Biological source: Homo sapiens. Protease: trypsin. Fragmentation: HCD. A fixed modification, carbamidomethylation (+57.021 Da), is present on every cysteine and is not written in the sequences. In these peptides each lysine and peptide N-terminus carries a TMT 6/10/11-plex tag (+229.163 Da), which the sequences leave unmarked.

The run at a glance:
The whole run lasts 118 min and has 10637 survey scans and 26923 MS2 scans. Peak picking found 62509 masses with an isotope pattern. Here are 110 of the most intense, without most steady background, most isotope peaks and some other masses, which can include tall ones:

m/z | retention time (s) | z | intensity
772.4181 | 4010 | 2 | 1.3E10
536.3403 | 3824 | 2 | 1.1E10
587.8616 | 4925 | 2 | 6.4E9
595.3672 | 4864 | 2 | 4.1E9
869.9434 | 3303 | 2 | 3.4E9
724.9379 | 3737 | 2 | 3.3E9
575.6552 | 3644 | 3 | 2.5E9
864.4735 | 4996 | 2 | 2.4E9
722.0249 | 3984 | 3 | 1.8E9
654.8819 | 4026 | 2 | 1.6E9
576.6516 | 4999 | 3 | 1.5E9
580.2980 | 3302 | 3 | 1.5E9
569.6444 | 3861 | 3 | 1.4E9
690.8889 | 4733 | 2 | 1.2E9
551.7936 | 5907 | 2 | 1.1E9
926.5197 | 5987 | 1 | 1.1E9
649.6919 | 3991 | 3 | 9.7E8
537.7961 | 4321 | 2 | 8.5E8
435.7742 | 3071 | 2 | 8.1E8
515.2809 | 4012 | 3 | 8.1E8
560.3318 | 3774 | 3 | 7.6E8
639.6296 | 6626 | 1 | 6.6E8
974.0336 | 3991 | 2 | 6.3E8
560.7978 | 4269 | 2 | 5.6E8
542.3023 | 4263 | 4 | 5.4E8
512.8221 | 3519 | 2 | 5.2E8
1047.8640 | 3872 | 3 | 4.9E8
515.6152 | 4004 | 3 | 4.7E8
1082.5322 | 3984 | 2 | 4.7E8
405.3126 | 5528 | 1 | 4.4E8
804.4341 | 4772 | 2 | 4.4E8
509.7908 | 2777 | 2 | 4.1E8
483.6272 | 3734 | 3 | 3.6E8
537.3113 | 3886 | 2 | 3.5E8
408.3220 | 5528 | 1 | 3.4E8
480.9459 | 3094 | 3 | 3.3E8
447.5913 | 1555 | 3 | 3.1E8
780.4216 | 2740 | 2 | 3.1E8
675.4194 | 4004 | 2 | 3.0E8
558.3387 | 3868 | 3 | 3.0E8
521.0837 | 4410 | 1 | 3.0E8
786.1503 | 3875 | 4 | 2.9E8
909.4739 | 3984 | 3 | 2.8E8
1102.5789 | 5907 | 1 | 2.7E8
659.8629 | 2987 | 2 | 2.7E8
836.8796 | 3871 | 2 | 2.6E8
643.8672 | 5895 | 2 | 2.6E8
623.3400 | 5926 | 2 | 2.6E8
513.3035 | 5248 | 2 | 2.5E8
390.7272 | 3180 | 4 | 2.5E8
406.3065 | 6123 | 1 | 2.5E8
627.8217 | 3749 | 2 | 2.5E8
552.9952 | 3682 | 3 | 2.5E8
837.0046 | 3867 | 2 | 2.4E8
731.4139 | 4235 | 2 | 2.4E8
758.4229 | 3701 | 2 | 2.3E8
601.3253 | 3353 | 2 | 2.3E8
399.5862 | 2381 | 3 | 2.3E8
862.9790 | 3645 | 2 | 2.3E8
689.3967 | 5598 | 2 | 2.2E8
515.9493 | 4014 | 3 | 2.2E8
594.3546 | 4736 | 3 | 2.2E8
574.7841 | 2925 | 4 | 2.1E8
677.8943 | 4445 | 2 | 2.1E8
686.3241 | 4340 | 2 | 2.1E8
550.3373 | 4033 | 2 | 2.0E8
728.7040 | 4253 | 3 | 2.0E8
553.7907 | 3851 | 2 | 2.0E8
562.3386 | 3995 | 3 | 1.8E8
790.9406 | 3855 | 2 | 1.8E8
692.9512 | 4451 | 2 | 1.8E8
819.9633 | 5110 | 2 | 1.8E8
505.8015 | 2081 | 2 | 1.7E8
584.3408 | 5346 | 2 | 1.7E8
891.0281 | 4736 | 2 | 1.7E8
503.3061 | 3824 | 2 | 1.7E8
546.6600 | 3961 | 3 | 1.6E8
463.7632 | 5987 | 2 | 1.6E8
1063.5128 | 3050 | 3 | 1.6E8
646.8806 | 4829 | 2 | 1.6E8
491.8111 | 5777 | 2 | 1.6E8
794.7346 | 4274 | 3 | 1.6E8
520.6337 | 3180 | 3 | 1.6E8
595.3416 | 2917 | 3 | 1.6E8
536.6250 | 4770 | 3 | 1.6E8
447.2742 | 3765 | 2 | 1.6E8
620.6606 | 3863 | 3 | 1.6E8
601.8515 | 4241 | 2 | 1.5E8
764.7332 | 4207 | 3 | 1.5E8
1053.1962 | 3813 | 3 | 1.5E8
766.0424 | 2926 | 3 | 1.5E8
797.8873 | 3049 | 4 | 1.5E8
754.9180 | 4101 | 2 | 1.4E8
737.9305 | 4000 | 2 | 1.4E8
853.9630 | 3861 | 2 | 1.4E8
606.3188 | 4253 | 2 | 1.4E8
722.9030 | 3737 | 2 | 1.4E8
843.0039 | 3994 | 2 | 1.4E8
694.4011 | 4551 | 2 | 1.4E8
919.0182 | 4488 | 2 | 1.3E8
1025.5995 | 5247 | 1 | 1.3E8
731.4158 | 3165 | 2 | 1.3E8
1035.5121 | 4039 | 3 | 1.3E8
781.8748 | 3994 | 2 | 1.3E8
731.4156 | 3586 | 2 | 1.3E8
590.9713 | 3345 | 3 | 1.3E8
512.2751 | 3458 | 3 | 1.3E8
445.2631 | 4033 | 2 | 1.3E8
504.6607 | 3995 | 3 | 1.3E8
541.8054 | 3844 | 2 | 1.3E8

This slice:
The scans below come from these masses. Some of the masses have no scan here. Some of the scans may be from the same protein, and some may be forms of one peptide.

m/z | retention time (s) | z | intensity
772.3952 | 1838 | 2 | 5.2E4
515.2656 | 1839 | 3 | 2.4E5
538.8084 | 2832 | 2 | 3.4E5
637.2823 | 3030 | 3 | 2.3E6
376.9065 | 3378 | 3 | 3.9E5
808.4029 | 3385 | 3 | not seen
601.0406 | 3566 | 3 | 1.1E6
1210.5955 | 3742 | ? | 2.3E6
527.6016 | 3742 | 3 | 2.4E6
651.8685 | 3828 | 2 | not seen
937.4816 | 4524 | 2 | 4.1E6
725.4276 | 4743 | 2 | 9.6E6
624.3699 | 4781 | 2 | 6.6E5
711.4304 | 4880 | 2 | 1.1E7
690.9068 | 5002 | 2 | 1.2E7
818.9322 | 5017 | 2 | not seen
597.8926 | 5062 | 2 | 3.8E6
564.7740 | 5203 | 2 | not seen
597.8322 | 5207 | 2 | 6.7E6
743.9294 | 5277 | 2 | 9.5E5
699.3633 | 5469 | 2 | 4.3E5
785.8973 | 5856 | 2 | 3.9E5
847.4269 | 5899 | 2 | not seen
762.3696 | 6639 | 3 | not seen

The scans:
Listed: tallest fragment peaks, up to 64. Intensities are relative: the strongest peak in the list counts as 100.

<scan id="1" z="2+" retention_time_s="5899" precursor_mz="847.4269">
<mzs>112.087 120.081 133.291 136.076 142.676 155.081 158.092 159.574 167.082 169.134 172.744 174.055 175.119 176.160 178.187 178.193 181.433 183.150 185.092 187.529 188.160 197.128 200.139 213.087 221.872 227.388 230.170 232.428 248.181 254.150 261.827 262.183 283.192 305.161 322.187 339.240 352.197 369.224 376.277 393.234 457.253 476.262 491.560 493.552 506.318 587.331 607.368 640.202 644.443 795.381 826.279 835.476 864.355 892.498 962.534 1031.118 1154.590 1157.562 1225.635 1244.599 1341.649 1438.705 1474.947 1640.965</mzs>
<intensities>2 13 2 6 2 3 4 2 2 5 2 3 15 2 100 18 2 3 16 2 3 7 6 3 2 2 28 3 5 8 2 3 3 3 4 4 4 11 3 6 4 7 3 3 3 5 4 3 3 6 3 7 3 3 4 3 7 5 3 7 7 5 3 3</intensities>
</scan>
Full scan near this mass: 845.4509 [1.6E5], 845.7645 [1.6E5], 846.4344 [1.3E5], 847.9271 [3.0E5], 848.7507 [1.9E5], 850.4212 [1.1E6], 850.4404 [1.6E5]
First choice: YLTLDGFDAM(ox)FR - 99%
Identified fragments:
* 175.119 = y1+
* 322.187 = y2+
* 393.234 = b1+
* 506.318 = b2+
* 607.368 = b3+
* 835.476 = b5+
* 892.498 = b6+
* 1154.590 = b8+
* 1225.635 = b9+
* 158.092 = y1-NH3+
* 305.161 = y2-NH3+
* 476.262 = y4-CH4SO+
* 795.381 = y7-CH4SO+
* 112.087 = imm R-NH3
* 120.081 = imm F
* 136.076 = imm Y
* 230.170 = intact tag

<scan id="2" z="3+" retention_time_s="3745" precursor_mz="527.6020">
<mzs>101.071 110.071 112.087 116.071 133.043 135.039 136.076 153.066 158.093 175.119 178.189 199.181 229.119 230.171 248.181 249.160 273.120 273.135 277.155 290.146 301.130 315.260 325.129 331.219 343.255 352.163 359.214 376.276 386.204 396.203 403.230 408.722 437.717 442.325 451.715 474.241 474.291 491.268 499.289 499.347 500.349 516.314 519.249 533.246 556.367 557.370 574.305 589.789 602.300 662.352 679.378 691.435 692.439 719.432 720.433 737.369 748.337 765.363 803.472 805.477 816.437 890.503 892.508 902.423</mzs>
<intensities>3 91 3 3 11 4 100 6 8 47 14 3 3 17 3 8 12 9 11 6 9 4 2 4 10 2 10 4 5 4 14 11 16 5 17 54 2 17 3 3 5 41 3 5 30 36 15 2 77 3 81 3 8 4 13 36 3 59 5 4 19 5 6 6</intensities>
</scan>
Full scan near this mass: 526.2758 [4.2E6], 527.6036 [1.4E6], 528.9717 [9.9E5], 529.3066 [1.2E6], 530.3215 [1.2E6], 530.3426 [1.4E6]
First choice: EDQYHYLLDR - 99%
Identified fragments:
* 175.119 = y1+
* 290.146 = y2+
* 403.230 = y3+
* 516.314 = y4+
* 679.378 = y5+
* 816.437 = y6+
* 408.722 = y6++
* 359.214 = b1+
* 474.241 = b2+
* 602.300 = b3+
* 765.363 = b4+
* 902.423 = b5+
* 451.715 = b5++
* 533.246 = b6++
* 589.789 = b7++
* 158.093 = y1-NH3+
* 273.120 = y2-NH3+
* 386.204 = y3-NH3+
* 499.289 = y4-NH3+
* 662.352 = y5-NH3+
* 748.337 = b4-NH3+
* 331.219 = a1+
* 574.305 = a3+
* 737.369 = a4+
* 229.119 = int. LD
* 249.160 = int. YL-CO
* 273.135 = int. YH-CO
* 277.155 = int. YL
* 301.130 = int. YH
* 101.071 = imm Q
* 110.071 = imm H
* 112.087 = imm R-NH3
* 136.076 = imm Y
* 230.171 = intact tag

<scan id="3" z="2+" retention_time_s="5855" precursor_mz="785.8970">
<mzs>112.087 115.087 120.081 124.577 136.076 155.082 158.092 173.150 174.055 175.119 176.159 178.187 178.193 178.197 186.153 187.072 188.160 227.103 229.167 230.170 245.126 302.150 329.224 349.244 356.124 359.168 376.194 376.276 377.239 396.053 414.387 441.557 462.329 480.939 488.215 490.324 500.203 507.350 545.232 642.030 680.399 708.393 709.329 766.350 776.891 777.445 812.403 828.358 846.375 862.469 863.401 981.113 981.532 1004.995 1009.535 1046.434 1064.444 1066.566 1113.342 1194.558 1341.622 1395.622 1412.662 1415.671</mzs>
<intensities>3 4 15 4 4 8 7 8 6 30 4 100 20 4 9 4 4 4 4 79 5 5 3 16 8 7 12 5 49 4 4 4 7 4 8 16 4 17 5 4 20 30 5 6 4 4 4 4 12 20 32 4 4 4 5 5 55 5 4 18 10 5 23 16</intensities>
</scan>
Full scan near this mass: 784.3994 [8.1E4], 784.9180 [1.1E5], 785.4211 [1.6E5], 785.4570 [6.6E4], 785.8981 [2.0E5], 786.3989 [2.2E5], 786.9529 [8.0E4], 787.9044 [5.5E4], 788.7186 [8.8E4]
First choice: FLW(diox)PGFGENSR - 90%
Identified fragments:
* 175.119 = y1+
* 376.194 = y3+
* 709.329 = y6+
* 766.350 = y7+
* 863.401 = y8+
* 1194.558 = y10+
* 377.239 = b1+
* 490.324 = b2+
* 708.393 = b3+
* 862.469 = b5+
* 1009.535 = b6+
* 1066.566 = b7+
* 158.092 = y1-NH3+
* 245.126 = y2-NH3+
* 359.168 = y3-NH3+
* 488.215 = y4-NH3+
* 545.232 = y5-NH3+
* 846.375 = y8-NH3+
* 1064.444 = y9-NH3+
* 349.244 = a1+
* 462.329 = a2+
* 680.399 = a3+
* 776.891 = precursor-H2O++
* 155.082 = int. PG
* 187.072 = int. GE
* 302.150 = int. PGF
* 112.087 = imm R-NH3
* 120.081 = imm F
* 230.170 = intact tag

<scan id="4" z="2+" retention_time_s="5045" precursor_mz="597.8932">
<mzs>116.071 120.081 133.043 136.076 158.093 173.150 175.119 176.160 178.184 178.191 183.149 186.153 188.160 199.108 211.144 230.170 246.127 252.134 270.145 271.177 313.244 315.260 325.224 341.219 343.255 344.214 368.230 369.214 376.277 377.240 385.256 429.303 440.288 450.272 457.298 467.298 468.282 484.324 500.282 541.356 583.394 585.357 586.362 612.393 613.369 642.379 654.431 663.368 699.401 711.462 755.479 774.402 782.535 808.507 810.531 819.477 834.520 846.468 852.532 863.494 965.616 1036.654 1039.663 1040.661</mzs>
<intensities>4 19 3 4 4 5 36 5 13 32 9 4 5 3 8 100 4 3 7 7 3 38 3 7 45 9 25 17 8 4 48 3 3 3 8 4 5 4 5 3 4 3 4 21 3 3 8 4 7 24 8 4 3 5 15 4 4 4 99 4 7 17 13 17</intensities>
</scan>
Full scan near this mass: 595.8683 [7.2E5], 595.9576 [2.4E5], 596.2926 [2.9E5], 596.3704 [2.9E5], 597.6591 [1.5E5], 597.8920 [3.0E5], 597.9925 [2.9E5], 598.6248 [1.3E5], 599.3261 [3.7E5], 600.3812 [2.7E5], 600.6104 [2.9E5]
First choice: LPTAVVPLR - 99%
Identified fragments:
* 175.119 = y1+
* 385.256 = y3+
* 484.324 = y4+
* 583.394 = y5+
* 654.431 = y6+
* 755.479 = y7+
* 852.532 = y8+
* 343.255 = b1+
* 541.356 = b3+
* 612.393 = b4+
* 711.462 = b5+
* 810.531 = b6+
* 158.093 = y1-NH3+
* 271.177 = y2-NH3+
* 368.230 = y3-NH3+
* 467.298 = y4-NH3+
* 834.520 = y8-H2O+
* 315.260 = a1+
* 782.535 = a6+
* 183.149 = int. PL-CO
* 199.108 = int. PT
* 211.144 = int. PL
* 252.134 = int. PTA-H2O
* 270.145 = int. PTA
* 369.214 = int. PTAV
* 468.282 = int. PTAVV
* 230.170 = intact tag

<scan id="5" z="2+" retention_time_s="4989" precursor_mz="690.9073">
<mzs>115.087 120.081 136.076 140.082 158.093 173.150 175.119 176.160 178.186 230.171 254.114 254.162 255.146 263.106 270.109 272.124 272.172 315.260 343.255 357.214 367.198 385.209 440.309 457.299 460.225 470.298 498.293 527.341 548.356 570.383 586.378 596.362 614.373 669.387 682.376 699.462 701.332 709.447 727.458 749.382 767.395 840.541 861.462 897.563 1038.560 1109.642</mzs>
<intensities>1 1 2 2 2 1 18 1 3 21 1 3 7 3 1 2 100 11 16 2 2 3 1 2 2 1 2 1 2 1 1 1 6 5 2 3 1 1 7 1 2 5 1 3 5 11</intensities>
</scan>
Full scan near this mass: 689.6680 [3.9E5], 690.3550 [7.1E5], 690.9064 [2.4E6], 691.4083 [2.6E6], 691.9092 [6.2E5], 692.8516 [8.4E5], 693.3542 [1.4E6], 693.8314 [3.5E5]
First choice: LPSSLLGPDPR - 99%
Identified fragments:
* 175.119 = y1+
* 272.172 = y2+
* 1038.560 = y10+
* 343.255 = b1+
* 440.309 = b2+
* 527.341 = b3+
* 614.373 = b4+
* 727.458 = b5+
* 840.541 = b6+
* 897.563 = b7+
* 1109.642 = b9+
* 158.093 = y1-NH3+
* 254.162 = y2-H2O+
* 255.146 = y2-NH3+
* 596.362 = b4-H2O+
* 709.447 = b5-H2O+
* 315.260 = a1+
* 586.378 = a4+
* 699.462 = a5+
* 254.114 = int. PSS-H2O
* 270.109 = int. GPD
* 272.124 = int. PSS
* 385.209 = int. PSSL
* 498.293 = int. PSSLL
* 230.171 = intact tag

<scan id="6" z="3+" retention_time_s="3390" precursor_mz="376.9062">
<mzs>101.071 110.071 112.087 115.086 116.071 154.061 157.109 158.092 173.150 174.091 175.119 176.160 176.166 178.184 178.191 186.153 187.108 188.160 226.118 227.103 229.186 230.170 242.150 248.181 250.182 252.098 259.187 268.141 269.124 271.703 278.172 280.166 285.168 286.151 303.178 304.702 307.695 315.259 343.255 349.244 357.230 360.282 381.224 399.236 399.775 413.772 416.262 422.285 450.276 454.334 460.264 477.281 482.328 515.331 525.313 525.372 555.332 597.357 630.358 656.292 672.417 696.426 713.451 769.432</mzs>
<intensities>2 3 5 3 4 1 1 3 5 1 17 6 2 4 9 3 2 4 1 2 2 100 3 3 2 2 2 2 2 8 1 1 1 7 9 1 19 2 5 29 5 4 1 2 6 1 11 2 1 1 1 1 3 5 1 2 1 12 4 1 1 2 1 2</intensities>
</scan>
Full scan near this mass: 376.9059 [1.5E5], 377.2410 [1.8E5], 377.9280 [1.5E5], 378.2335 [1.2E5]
First choice: LRDVLQR - 99%
Identified fragments:
* 175.119 = y1+
* 303.178 = y2+
* 416.262 = y3+
* 515.331 = y4+
* 630.358 = y5+
* 343.255 = b1+
* 250.182 = b2++
* 307.695 = b3++
* 713.451 = b4+
* 357.230 = b4++
* 413.772 = b5++
* 157.109 = y1-H2O+
* 158.092 = y1-NH3+
* 285.168 = y2-H2O+
* 286.151 = y2-NH3+
* 399.236 = y3-NH3+
* 769.432 = y6-NH3+
* 482.328 = b2-NH3+
* 597.357 = b3-NH3+
* 696.426 = b4-NH3+
* 315.259 = a1+
* 101.071 = imm Q
* 112.087 = imm R-NH3
* 230.170 = intact tag

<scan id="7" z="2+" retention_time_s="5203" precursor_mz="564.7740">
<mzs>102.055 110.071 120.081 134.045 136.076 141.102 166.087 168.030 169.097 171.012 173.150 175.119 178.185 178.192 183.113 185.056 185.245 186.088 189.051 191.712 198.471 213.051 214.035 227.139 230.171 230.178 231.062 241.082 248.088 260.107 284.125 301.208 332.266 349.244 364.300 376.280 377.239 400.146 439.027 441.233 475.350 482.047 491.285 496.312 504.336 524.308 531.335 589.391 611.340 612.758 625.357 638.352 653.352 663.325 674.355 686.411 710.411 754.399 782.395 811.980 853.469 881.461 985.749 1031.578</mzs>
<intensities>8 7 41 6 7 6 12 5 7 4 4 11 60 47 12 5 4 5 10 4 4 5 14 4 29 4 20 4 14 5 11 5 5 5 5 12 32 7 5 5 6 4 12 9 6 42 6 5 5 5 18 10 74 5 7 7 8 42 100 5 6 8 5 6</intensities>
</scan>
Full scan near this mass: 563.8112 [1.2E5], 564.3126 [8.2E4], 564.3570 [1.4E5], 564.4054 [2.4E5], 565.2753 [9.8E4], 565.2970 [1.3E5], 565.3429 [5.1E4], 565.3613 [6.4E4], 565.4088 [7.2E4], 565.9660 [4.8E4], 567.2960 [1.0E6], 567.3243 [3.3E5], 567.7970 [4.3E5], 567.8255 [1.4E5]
First choice: FFEEVND - 98%
Identified fragments:
* 134.045 = y1+
* 248.088 = y2+
* 377.239 = b1+
* 524.308 = b2+
* 653.352 = b3+
* 782.395 = b4+
* 881.461 = b5+
* 231.062 = y2-NH3+
* 349.244 = a1+
* 496.312 = a2+
* 625.357 = a3+
* 754.399 = a4+
* 853.469 = a5+
* 102.055 = imm E
* 120.081 = imm F
* 230.171 = intact tag

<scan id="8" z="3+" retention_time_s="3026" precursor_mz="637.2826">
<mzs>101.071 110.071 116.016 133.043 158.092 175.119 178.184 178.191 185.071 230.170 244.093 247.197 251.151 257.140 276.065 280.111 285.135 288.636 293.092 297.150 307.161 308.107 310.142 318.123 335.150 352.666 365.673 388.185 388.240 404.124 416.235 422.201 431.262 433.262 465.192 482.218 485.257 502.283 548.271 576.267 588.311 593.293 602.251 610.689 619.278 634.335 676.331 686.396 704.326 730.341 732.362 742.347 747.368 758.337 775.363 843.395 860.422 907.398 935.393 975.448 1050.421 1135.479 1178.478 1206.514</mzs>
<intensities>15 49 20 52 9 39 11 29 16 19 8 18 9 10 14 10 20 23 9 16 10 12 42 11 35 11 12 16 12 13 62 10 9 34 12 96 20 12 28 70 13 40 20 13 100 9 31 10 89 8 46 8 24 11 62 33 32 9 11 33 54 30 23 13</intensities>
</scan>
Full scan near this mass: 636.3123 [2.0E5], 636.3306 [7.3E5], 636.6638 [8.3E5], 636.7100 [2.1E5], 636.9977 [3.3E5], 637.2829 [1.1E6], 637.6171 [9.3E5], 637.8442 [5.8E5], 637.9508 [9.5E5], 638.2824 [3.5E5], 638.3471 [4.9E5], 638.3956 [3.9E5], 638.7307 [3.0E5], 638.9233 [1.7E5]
First choice: GECQACDQLHFCR - 99%
Identified fragments:
* 175.119 = y1+
* 335.150 = y2+
* 482.218 = y3+
* 619.278 = y4+
* 310.142 = y4++
* 732.362 = y5+
* 860.422 = y6+
* 975.448 = y7+
* 1135.479 = y8+
* 1206.514 = y9+
* 416.235 = b2+
* 576.267 = b3+
* 704.326 = b4+
* 775.363 = b5+
* 935.393 = b6+
* 1050.421 = b7+
* 1178.478 = b8+
* 158.092 = y1-NH3+
* 318.123 = y2-NH3+
* 465.192 = y3-NH3+
* 602.251 = y4-NH3+
* 843.395 = y6-NH3+
* 422.201 = y6-NH3++
* 758.337 = b5-NH3+
* 388.240 = a2+
* 548.271 = a3+
* 676.331 = a4+
* 747.368 = a5+
* 907.398 = a6+
* 244.093 = int. DQ
* 251.151 = int. LH
* 257.140 = int. HF-CO
* 276.065 = int. CD
* 280.111 = int. FC-CO
* 285.135 = int. HF
* 308.107 = int. FC
* 404.124 = int. CDQ
* 101.071 = imm Q
* 110.071 = imm H
* 133.043 = imm C(cam)
* 230.170 = intact tag

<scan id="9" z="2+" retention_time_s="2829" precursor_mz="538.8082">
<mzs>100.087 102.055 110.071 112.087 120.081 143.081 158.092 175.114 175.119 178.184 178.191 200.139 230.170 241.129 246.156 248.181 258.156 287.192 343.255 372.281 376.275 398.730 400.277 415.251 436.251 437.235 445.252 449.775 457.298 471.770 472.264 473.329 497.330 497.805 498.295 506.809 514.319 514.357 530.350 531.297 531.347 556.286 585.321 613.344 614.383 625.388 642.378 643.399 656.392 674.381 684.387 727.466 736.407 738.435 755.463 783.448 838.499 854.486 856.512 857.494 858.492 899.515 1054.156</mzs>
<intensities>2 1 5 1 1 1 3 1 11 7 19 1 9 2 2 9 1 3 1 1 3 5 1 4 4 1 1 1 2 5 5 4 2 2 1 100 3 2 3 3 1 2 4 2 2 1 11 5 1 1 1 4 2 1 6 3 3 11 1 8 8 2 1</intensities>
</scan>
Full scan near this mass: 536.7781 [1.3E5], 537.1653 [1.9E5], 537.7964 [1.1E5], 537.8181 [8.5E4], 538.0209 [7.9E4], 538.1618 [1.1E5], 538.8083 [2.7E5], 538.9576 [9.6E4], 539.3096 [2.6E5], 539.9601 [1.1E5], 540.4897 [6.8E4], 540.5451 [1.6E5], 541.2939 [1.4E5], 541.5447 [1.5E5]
First choice: GLGGQLM(ox)R - 90%
Identified fragments:
* 175.119 = y1+
* 287.192 = b1+
* 400.277 = b2+
* 457.298 = b3+
* 514.319 = b4+
* 642.378 = b5+
* 755.463 = b6+
* 158.092 = y1-NH3+
* 258.156 = y2-CH4SO+
* 613.344 = y6-CH4SO+
* 738.435 = b6-NH3+
* 838.499 = b7-CH4SO+
* 372.281 = a2+
* 614.383 = a5+
* 727.466 = a6+
* 506.809 = precursor-CH4SO++
* 112.087 = imm R-NH3
* 230.170 = intact tag

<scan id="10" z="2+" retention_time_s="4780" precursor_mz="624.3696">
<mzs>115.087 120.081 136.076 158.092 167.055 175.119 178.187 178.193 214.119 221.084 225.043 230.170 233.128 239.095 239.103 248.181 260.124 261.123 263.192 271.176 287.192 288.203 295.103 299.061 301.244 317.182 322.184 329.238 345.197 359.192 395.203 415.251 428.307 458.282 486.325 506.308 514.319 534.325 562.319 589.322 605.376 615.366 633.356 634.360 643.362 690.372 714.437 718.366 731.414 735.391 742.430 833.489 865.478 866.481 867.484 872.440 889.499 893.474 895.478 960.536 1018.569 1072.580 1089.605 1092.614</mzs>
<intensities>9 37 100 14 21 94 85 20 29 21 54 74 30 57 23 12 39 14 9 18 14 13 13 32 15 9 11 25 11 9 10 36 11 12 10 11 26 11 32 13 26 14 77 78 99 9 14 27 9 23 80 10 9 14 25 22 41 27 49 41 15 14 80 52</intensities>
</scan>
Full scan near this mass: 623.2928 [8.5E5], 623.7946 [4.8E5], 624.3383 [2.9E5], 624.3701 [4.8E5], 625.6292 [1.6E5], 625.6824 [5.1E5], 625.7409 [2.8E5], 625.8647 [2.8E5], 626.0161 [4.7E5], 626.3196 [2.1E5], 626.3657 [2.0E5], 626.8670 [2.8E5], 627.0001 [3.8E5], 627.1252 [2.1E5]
First choice: GQVEVFALR - 99%
Identified fragments:
* 175.119 = y1+
* 288.203 = y2+
* 506.308 = y4+
* 605.376 = y5+
* 833.489 = y7+
* 287.192 = b1+
* 415.251 = b2+
* 514.319 = b3+
* 643.362 = b4+
* 742.430 = b5+
* 889.499 = b6+
* 960.536 = b7+
* 158.092 = y1-NH3+
* 271.176 = y2-NH3+
* 486.325 = a3+
* 714.437 = a5+
* 615.366 = precursor-H2O++
* 120.081 = imm F
* 230.170 = intact tag

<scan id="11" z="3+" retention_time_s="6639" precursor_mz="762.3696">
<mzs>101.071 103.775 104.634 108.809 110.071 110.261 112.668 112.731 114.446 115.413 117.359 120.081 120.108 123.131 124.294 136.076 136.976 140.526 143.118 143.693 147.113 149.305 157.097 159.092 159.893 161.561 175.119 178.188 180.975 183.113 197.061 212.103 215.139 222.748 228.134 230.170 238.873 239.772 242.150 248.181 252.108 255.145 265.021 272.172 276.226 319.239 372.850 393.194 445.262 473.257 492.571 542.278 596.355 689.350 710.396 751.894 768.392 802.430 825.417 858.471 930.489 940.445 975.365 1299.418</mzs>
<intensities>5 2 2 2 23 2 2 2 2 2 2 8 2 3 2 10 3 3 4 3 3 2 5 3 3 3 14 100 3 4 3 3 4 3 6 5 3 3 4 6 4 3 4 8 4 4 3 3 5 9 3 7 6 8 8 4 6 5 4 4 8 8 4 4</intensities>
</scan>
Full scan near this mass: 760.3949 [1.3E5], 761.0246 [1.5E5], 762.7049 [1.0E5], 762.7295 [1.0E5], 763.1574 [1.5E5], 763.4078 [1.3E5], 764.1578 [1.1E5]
First choice: not identified

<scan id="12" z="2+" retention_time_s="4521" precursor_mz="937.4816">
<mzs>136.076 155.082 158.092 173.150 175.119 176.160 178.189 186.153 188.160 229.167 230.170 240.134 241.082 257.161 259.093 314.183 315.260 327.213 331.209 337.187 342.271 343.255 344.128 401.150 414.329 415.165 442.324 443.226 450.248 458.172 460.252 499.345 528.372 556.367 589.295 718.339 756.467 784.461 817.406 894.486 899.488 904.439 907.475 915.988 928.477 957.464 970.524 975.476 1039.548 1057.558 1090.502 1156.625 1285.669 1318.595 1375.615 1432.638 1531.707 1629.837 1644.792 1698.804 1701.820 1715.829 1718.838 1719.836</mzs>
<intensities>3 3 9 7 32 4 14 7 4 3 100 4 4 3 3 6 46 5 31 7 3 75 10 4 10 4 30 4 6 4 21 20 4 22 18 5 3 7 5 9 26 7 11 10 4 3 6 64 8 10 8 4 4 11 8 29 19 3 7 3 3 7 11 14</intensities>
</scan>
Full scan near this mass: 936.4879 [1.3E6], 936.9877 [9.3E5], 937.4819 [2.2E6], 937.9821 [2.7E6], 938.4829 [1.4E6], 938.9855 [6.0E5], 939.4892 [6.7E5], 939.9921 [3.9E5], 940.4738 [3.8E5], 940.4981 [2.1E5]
First choice: LVGGPMDASVEEEGVR - 99%
Identified fragments:
* 175.119 = y1+
* 331.209 = y3+
* 460.252 = y4+
* 589.295 = y5+
* 718.339 = y6+
* 817.406 = y7+
* 904.439 = y8+
* 975.476 = y9+
* 1090.502 = y10+
* 1318.595 = y12+
* 1375.615 = y13+
* 1432.638 = y14+
* 1531.707 = y15+
* 343.255 = b1+
* 442.324 = b2+
* 499.345 = b3+
* 556.367 = b4+
* 784.461 = b6+
* 899.488 = b7+
* 970.524 = b8+
* 1057.558 = b9+
* 1156.625 = b10+
* 1285.669 = b11+
* 158.092 = y1-NH3+
* 257.161 = y2-NH3+
* 314.183 = y3-NH3+
* 443.226 = y4-NH3+
* 957.464 = y9-H2O+
* 1039.548 = b9-H2O+
* 315.260 = a1+
* 414.329 = a2+
* 528.372 = a4+
* 756.467 = a6+
* 928.477 = precursor-H2O++
* 155.082 = int. GP
* 241.082 = int. EE-H2O
* 259.093 = int. EE
* 344.128 = int. PMD
* 401.150 = int. GPMD
* 415.165 = int. PMDA
* 230.170 = intact tag

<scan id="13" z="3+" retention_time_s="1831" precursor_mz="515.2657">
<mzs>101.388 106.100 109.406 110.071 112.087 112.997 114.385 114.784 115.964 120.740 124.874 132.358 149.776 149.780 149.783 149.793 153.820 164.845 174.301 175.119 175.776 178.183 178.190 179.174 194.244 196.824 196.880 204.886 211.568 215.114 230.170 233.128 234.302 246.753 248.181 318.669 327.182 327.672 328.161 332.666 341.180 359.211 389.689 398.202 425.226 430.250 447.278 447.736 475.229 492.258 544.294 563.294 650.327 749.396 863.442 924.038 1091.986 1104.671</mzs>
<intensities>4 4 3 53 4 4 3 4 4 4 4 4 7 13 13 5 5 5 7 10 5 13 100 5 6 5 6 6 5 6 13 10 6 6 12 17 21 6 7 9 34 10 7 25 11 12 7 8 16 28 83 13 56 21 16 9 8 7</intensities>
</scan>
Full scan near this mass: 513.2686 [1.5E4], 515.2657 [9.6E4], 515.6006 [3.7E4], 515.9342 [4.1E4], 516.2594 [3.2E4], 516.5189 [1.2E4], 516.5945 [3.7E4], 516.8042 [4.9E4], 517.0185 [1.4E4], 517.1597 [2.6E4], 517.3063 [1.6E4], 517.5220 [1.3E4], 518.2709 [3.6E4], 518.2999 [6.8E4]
First choice: EANHNVSAPYGR - 99%
Identified fragments:
* 175.119 = y1+
* 492.258 = y4+
* 563.294 = y5+
* 650.327 = y6+
* 749.396 = y7+
* 863.442 = y8+
* 359.211 = b1+
* 430.250 = b2+
* 544.294 = b3+
* 341.180 = b4++
* 398.202 = b5++
* 447.736 = b6++
* 215.114 = y2-NH3+
* 475.229 = y4-NH3+
* 332.666 = b4-NH3++
* 389.689 = b5-NH3++
* 110.071 = imm H
* 112.087 = imm R-NH3
* 230.170 = intact tag

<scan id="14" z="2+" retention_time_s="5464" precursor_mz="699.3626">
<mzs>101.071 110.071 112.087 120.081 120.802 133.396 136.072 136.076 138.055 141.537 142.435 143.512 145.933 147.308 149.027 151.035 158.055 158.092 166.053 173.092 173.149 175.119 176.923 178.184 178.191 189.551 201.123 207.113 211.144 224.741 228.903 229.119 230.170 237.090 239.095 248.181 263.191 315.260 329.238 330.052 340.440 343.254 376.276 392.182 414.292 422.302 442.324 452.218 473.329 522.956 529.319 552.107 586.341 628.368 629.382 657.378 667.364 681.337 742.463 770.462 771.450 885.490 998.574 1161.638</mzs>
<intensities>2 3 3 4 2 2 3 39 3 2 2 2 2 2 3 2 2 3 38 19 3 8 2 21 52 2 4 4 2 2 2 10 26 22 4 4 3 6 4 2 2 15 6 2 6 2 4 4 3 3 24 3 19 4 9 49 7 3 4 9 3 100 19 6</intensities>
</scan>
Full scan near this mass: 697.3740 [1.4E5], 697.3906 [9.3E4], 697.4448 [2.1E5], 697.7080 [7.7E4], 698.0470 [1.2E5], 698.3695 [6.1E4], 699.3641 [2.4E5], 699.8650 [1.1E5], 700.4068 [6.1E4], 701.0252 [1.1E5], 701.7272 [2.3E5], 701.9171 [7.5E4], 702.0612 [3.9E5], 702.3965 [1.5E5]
First choice: LADGAIDLYAM(ox) - 99%
Identified fragments:
* 166.053 = y1+
* 237.090 = y2+
* 343.254 = b1+
* 414.292 = b2+
* 529.319 = b3+
* 586.341 = b4+
* 657.378 = b5+
* 770.462 = b6+
* 885.490 = b7+
* 998.574 = b8+
* 1161.638 = b9+
* 173.092 = y2-CH4SO+
* 315.260 = a1+
* 629.382 = a5+
* 742.463 = a6+
* 667.364 = precursor-CH4SO++
* 201.123 = int. ID-CO
* 229.119 = int. ID
* 392.182 = int. DLY
* 136.076 = imm Y
* 230.170 = intact tag

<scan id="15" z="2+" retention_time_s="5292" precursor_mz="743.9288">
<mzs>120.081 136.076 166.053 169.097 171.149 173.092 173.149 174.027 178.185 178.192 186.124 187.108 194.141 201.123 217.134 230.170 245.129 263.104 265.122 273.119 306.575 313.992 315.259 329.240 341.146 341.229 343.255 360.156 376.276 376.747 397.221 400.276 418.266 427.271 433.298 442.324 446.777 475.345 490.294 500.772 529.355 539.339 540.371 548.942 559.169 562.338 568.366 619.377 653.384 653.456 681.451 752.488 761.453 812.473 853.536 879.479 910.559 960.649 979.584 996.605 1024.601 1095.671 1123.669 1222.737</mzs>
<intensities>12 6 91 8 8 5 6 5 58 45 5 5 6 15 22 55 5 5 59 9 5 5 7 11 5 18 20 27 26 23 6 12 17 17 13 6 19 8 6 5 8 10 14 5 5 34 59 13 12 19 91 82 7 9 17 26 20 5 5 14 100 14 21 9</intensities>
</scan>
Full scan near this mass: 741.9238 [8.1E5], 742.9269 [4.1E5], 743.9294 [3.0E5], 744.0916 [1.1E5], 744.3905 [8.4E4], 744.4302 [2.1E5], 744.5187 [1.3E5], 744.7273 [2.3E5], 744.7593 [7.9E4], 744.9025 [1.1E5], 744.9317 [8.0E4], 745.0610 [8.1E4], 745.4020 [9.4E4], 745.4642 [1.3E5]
First choice: LGPALATGNVVVM(ox) - 99%
Identified fragments:
* 166.053 = y1+
* 265.122 = y2+
* 343.255 = b1+
* 400.276 = b2+
* 568.366 = b4+
* 681.451 = b5+
* 752.488 = b6+
* 853.536 = b7+
* 910.559 = b8+
* 1024.601 = b9+
* 1123.669 = b10+
* 1222.737 = b11+
* 201.123 = y2-CH4SO+
* 315.259 = a1+
* 540.371 = a4+
* 653.456 = a5+
* 996.605 = a9+
* 1095.671 = a10+
* 169.097 = int. PA
* 173.092 = int. AT
* 273.119 = int. TGN
* 230.170 = intact tag

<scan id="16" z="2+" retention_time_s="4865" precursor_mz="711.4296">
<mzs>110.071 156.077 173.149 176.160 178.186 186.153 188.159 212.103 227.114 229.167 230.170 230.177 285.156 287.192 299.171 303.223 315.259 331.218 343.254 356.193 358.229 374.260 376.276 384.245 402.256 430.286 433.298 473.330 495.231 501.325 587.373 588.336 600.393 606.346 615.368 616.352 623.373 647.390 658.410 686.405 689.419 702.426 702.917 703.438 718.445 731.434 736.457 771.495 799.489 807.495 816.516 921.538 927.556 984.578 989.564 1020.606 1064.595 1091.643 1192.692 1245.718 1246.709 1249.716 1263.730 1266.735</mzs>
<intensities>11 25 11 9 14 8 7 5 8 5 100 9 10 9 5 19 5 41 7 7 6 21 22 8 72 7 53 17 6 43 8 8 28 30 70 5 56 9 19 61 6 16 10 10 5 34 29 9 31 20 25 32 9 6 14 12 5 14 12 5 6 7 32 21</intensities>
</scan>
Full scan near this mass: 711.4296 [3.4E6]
First choice: TAVNALW(kyn)GK - 90%
Identified fragments:
* 376.276 = y1+
* 433.298 = y2+
* 623.373 = y3+
* 736.457 = y4+
* 807.495 = y5+
* 921.538 = y6+
* 1020.606 = y7+
* 1091.643 = y8+
* 331.218 = b1+
* 402.256 = b2+
* 501.325 = b3+
* 615.368 = b4+
* 686.405 = b5+
* 799.489 = b6+
* 989.564 = b7+
* 606.346 = y3-NH3+
* 718.445 = y4-H2O+
* 384.245 = b2-H2O+
* 303.223 = a1+
* 374.260 = a2+
* 473.330 = a3+
* 587.373 = a4+
* 658.410 = a5+
* 771.495 = a6+
* 702.426 = precursor-H2O++
* 702.917 = precursor-NH3++
* 285.156 = int. AVN
* 299.171 = int. NAL
* 356.193 = int. AVNA
* 230.170 = intact tag

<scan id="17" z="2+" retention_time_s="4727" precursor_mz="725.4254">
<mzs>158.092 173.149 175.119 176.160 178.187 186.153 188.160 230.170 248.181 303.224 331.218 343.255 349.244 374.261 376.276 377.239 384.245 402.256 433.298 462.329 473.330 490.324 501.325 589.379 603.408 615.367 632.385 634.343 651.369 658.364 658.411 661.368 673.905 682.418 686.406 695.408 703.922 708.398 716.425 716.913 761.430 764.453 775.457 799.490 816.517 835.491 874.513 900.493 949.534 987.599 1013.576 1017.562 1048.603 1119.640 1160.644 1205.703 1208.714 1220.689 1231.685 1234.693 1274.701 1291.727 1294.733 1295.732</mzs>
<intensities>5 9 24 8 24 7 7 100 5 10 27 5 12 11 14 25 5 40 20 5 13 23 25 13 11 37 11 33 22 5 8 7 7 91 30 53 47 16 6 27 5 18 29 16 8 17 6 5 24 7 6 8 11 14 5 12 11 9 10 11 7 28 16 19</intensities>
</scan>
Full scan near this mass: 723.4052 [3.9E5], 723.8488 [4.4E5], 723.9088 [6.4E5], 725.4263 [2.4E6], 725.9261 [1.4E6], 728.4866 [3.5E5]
Against scan 16, this peptide measures about 27.99 Da heavier. Shared peaks include that scan's b1+, b2+, b3+, b4+, b5+, b6+, y1+ and y2+. Shifted by that mass: scan 16's b7+ to 1017.562, y3+ to 651.369, y4+ to 764.453, y5+ to 835.491, y6+ to 949.534.
First choice: TAVNALW(diox)GK - 90%
Identified fragments:
* 376.276 = y1+
* 433.298 = y2+
* 651.369 = y3+
* 764.453 = y4+
* 835.491 = y5+
* 949.534 = y6+
* 1048.603 = y7+
* 1119.640 = y8+
* 331.218 = b1+
* 402.256 = b2+
* 501.325 = b3+
* 615.367 = b4+
* 686.406 = b5+
* 799.490 = b6+
* 1017.562 = b7+
* 634.343 = y3-NH3+
* 384.245 = b2-H2O+
* 303.224 = a1+
* 374.261 = a2+
* 473.330 = a3+
* 658.411 = a5+
* 716.425 = precursor-H2O++
* 716.913 = precursor-NH3++
* 230.170 = intact tag

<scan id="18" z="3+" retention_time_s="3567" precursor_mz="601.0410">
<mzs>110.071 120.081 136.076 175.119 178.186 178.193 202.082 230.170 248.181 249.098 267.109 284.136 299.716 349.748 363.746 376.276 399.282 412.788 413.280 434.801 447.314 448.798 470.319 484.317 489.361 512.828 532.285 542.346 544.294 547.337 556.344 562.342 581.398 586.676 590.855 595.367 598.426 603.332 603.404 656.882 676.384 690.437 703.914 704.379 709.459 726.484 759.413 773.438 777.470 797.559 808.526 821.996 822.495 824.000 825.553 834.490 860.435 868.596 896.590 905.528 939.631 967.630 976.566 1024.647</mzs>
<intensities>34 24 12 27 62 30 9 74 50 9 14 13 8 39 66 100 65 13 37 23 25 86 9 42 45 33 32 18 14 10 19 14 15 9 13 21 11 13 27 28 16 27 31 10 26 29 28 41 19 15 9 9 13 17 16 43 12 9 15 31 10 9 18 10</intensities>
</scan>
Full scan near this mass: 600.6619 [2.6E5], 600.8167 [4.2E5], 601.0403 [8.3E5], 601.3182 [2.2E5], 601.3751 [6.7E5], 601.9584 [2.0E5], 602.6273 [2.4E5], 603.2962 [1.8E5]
First choice: RVIQVAAGSSNLK - 99%
Identified fragments:
* 376.276 = y1+
* 489.361 = y2+
* 603.404 = y3+
* 690.437 = y4+
* 777.470 = y5+
* 834.490 = y6+
* 905.528 = y7+
* 976.566 = y8+
* 598.426 = b3+
* 299.716 = b3++
* 726.484 = b4+
* 363.746 = b4++
* 825.553 = b5+
* 413.280 = b5++
* 896.590 = b6+
* 448.798 = b6++
* 967.630 = b7+
* 484.317 = b7++
* 1024.647 = b8+
* 512.828 = b8++
* 556.344 = b9++
* 656.882 = b11++
* 581.398 = b3-NH3+
* 709.459 = b4-NH3+
* 808.526 = b5-NH3+
* 547.337 = b9-H2O++
* 590.855 = b10-H2O++
* 797.559 = a5+
* 868.596 = a6+
* 939.631 = a7+
* 595.367 = precursor-NH3+++
* 202.082 = int. SN
* 230.170 = intact tag

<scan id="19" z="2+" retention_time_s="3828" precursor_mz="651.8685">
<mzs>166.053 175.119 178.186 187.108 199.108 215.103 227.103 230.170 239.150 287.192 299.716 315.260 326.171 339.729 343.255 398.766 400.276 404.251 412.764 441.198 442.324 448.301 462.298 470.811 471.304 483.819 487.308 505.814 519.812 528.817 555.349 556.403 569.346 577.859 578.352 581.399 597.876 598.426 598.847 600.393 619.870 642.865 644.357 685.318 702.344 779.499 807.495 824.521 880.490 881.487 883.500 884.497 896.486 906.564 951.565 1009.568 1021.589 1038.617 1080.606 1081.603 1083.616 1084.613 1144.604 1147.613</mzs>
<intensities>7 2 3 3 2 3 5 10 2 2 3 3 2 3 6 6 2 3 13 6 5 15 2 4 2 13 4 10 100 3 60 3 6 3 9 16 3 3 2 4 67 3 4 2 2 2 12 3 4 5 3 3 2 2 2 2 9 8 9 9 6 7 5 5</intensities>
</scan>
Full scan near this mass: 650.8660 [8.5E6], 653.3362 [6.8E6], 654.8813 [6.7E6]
First choice: no reliable match

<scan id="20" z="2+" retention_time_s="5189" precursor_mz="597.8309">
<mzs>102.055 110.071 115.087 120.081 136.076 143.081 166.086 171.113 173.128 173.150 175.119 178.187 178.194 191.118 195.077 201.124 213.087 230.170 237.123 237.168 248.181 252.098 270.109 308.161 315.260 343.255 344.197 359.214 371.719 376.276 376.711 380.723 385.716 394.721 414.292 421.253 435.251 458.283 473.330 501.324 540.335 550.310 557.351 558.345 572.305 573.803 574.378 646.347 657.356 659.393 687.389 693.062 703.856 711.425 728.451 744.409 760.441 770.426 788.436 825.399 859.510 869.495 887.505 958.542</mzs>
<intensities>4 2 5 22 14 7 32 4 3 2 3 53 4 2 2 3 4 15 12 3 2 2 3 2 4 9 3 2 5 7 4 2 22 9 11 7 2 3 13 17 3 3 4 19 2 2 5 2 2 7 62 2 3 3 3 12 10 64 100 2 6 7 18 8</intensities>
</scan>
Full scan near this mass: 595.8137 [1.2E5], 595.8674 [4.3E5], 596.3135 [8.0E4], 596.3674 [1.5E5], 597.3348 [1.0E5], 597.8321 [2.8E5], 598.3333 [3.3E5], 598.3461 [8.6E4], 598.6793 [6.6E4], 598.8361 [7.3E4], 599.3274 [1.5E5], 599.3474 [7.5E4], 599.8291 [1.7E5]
First choice: LASGETVAAF - 99%
Identified fragments:
* 166.086 = y1+
* 237.123 = y2+
* 308.161 = y3+
* 343.255 = b1+
* 414.292 = b2+
* 501.324 = b3+
* 558.345 = b4+
* 687.389 = b5+
* 788.436 = b6+
* 887.505 = b7+
* 958.542 = b8+
* 540.335 = b4-H2O+
* 770.426 = b6-H2O+
* 869.495 = b7-H2O+
* 315.260 = a1+
* 473.330 = a3+
* 659.393 = a5+
* 760.441 = a6+
* 859.510 = a7+
* 115.087 = int. AA-CO
* 143.081 = int. AA
* 171.113 = int. VA
* 173.128 = int. TV-CO
* 201.124 = int. TV
* 102.055 = imm E
* 120.081 = imm F
* 230.170 = intact tag

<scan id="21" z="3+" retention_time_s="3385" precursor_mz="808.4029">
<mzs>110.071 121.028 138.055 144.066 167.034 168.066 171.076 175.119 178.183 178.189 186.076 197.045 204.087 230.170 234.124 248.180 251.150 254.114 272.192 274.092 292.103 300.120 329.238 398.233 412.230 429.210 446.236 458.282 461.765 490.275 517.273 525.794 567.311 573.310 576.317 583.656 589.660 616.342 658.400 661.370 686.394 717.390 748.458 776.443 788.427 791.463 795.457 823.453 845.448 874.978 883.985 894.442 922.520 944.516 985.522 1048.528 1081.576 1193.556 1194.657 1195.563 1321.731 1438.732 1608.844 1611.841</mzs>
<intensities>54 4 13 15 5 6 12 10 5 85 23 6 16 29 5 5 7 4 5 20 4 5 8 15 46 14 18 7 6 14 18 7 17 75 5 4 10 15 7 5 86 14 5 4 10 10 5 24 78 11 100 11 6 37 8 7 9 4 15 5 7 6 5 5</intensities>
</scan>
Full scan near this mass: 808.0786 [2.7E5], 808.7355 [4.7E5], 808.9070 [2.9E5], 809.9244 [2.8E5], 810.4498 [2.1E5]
First choice: VEDLHVGATVAPSSR plus O-linked sugar of composition HexNAc1Hex1NeuAc1 (+656.228 Da), site not determined - 90%
Identified fragments:
* 175.119 = y1+
* 446.236 = y4+
* 517.273 = y5+
* 616.342 = y6+
* 717.390 = y7+
* 788.427 = y8+
* 845.448 = y9+
* 944.516 = y10+
* 1081.576 = y11+
* 1194.657 = y12+
* 1438.732 = y14+
* 329.238 = b1+
* 458.282 = b2+
* 573.310 = b3+
* 686.394 = b4+
* 823.453 = b5+
* 412.230 = b5++
* 922.520 = b6+
* 461.765 = b6++
* 490.275 = b7++
* 525.794 = b8++
* 576.317 = b9++
* 1321.731 = b11+
* 661.370 = b11++
* 429.210 = y4-NH3+
* 567.311 = b9-H2O++
* 658.400 = a4+
* 795.457 = a5+
* 138.055 = ox HexNAc fragment
* 144.066 = ox HexNAc fragment
* 168.066 = ox HexNAc-2H2O
* 186.076 = ox HexNAc-H2O
* 204.087 = ox HexNAc
* 274.092 = ox NeuAc-H2O
* 292.103 = ox NeuAc
* 589.660 = Y0+++
* 883.985 = Y0++
* 985.522 = Y1++
* 251.150 = int. LH
* 110.071 = imm H
* 230.170 = intact tag

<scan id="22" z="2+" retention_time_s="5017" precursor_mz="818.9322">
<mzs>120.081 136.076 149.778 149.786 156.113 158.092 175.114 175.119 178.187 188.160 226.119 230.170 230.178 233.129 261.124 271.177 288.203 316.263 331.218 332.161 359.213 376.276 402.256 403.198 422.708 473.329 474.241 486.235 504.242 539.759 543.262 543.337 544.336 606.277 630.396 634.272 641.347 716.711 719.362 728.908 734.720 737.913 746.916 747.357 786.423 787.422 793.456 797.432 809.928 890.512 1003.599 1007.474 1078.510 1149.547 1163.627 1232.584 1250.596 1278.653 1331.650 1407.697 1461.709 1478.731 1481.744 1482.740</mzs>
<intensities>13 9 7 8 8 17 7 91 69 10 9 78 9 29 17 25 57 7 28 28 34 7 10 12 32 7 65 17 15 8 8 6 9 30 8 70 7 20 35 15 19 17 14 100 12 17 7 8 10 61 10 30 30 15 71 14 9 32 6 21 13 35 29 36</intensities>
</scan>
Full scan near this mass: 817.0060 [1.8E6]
First choice: EDCLPYAATVLR - 99%
Identified fragments:
* 175.119 = y1+
* 288.203 = y2+
* 630.396 = y6+
* 793.456 = y7+
* 890.512 = y8+
* 1003.599 = y9+
* 1163.627 = y10+
* 1278.653 = y11+
* 359.213 = b1+
* 474.241 = b2+
* 634.272 = b3+
* 747.357 = b4+
* 1007.474 = b6+
* 1078.510 = b7+
* 1149.547 = b8+
* 1250.596 = b9+
* 158.092 = y1-NH3+
* 271.177 = y2-NH3+
* 1232.584 = b9-H2O+
* 1331.650 = b10-H2O+
* 331.218 = a1+
* 606.277 = a3+
* 719.362 = a4+
* 809.928 = precursor-H2O++
* 233.129 = int. PY-CO
* 261.124 = int. PY
* 332.161 = int. PYA
* 403.198 = int. PYAA
* 136.076 = imm Y
* 230.170 = intact tag

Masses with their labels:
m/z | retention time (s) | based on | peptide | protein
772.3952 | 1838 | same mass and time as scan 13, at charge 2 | EANHNVSAPYGR | CYFIP1 (or a close relative)
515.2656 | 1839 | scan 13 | EANHNVSAPYGR | CYFIP1 (or a close relative)
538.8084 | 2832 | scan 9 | GLGGQLM(ox)R | TBCD
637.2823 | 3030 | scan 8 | GECQACDQLHFCR | ZC3HAV1L
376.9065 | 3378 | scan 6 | LRDVLQR | ZC3HAV1L
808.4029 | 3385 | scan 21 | VEDLHVGATVAPSSR plus O-linked sugar of composition HexNAc1Hex1NeuAc1 (+656.228 Da), site not determined | SERPINA5
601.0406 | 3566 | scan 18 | RVIQVAAGSSNLK | ALDH2
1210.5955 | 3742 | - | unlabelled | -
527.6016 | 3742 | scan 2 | EDQYHYLLDR | SERPINA5
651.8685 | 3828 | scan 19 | unlabelled | -
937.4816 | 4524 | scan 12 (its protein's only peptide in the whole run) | LVGGPMDASVEEEGVR | CST3 (rests on one peptide)
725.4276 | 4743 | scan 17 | TAVNALW(diox)GK | HBD (or a close relative)
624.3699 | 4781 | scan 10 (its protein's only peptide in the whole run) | GQVEVFALR | GRWD1 (rests on one peptide)
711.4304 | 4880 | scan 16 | TAVNALW(kyn)GK | HBD (or a close relative)
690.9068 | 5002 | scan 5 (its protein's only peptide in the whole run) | LPSSLLGPDPR | LEMD2 (rests on one peptide)
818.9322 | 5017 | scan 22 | EDCLPYAATVLR | TBCD
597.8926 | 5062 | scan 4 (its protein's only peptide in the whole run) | LPTAVVPLR | LNPEP (rests on one peptide)
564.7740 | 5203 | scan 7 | FFEEVND | ACADVL
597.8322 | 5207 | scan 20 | LASGETVAAF | ACADVL
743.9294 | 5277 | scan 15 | LGPALATGNVVVM(ox) | ALDH2
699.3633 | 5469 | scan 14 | LADGAIDLYAM(ox) | ACADVL
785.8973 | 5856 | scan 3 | FLW(diox)PGFGENSR | PCK1
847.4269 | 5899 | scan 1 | YLTLDGFDAM(ox)FR | CYFIP1
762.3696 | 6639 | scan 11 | unlabelled | -

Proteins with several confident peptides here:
- Scans 1 and 13: 2 peptides of Cytoplasmic FMR1-interacting protein 1 (CYFIP1, Q7L576). These scans cover residues 815-838 of its 1253 residues. 1 of the peptides could also come from a close relative.
- Scans 2 and 21: 2 peptides of Plasma serine protease inhibitor (SERPINA5, P05154). These scans cover residues 31-45 and 239-248 of its 406 residues.
- Scans 6 and 8: 2 peptides of Zinc finger CCCH-type antiviral protein 1-like (ZC3HAV1L, Q96H79). These scans cover residues 37-43 and 97-109 of its 300 residues.
- Scans 7, 14 and 20: 3 peptides of Very long-chain specific acyl-CoA dehydrogenase, mitochondrial (ACADVL, P49748). These scans cover residues 112-118, 205-214 and 568-578 of its 655 residues.
- Scans 9 and 22: 2 peptides of Tubulin-specific chaperone D (TBCD, Q9BTW9). These scans cover residues 267-278 and 670-677 of its 1192 residues.
- Scans 15 and 18: 2 peptides of Aldehyde dehydrogenase, mitochondrial (ALDH2, P05091). These scans cover residues 196-208 and 268-280 of its 517 residues.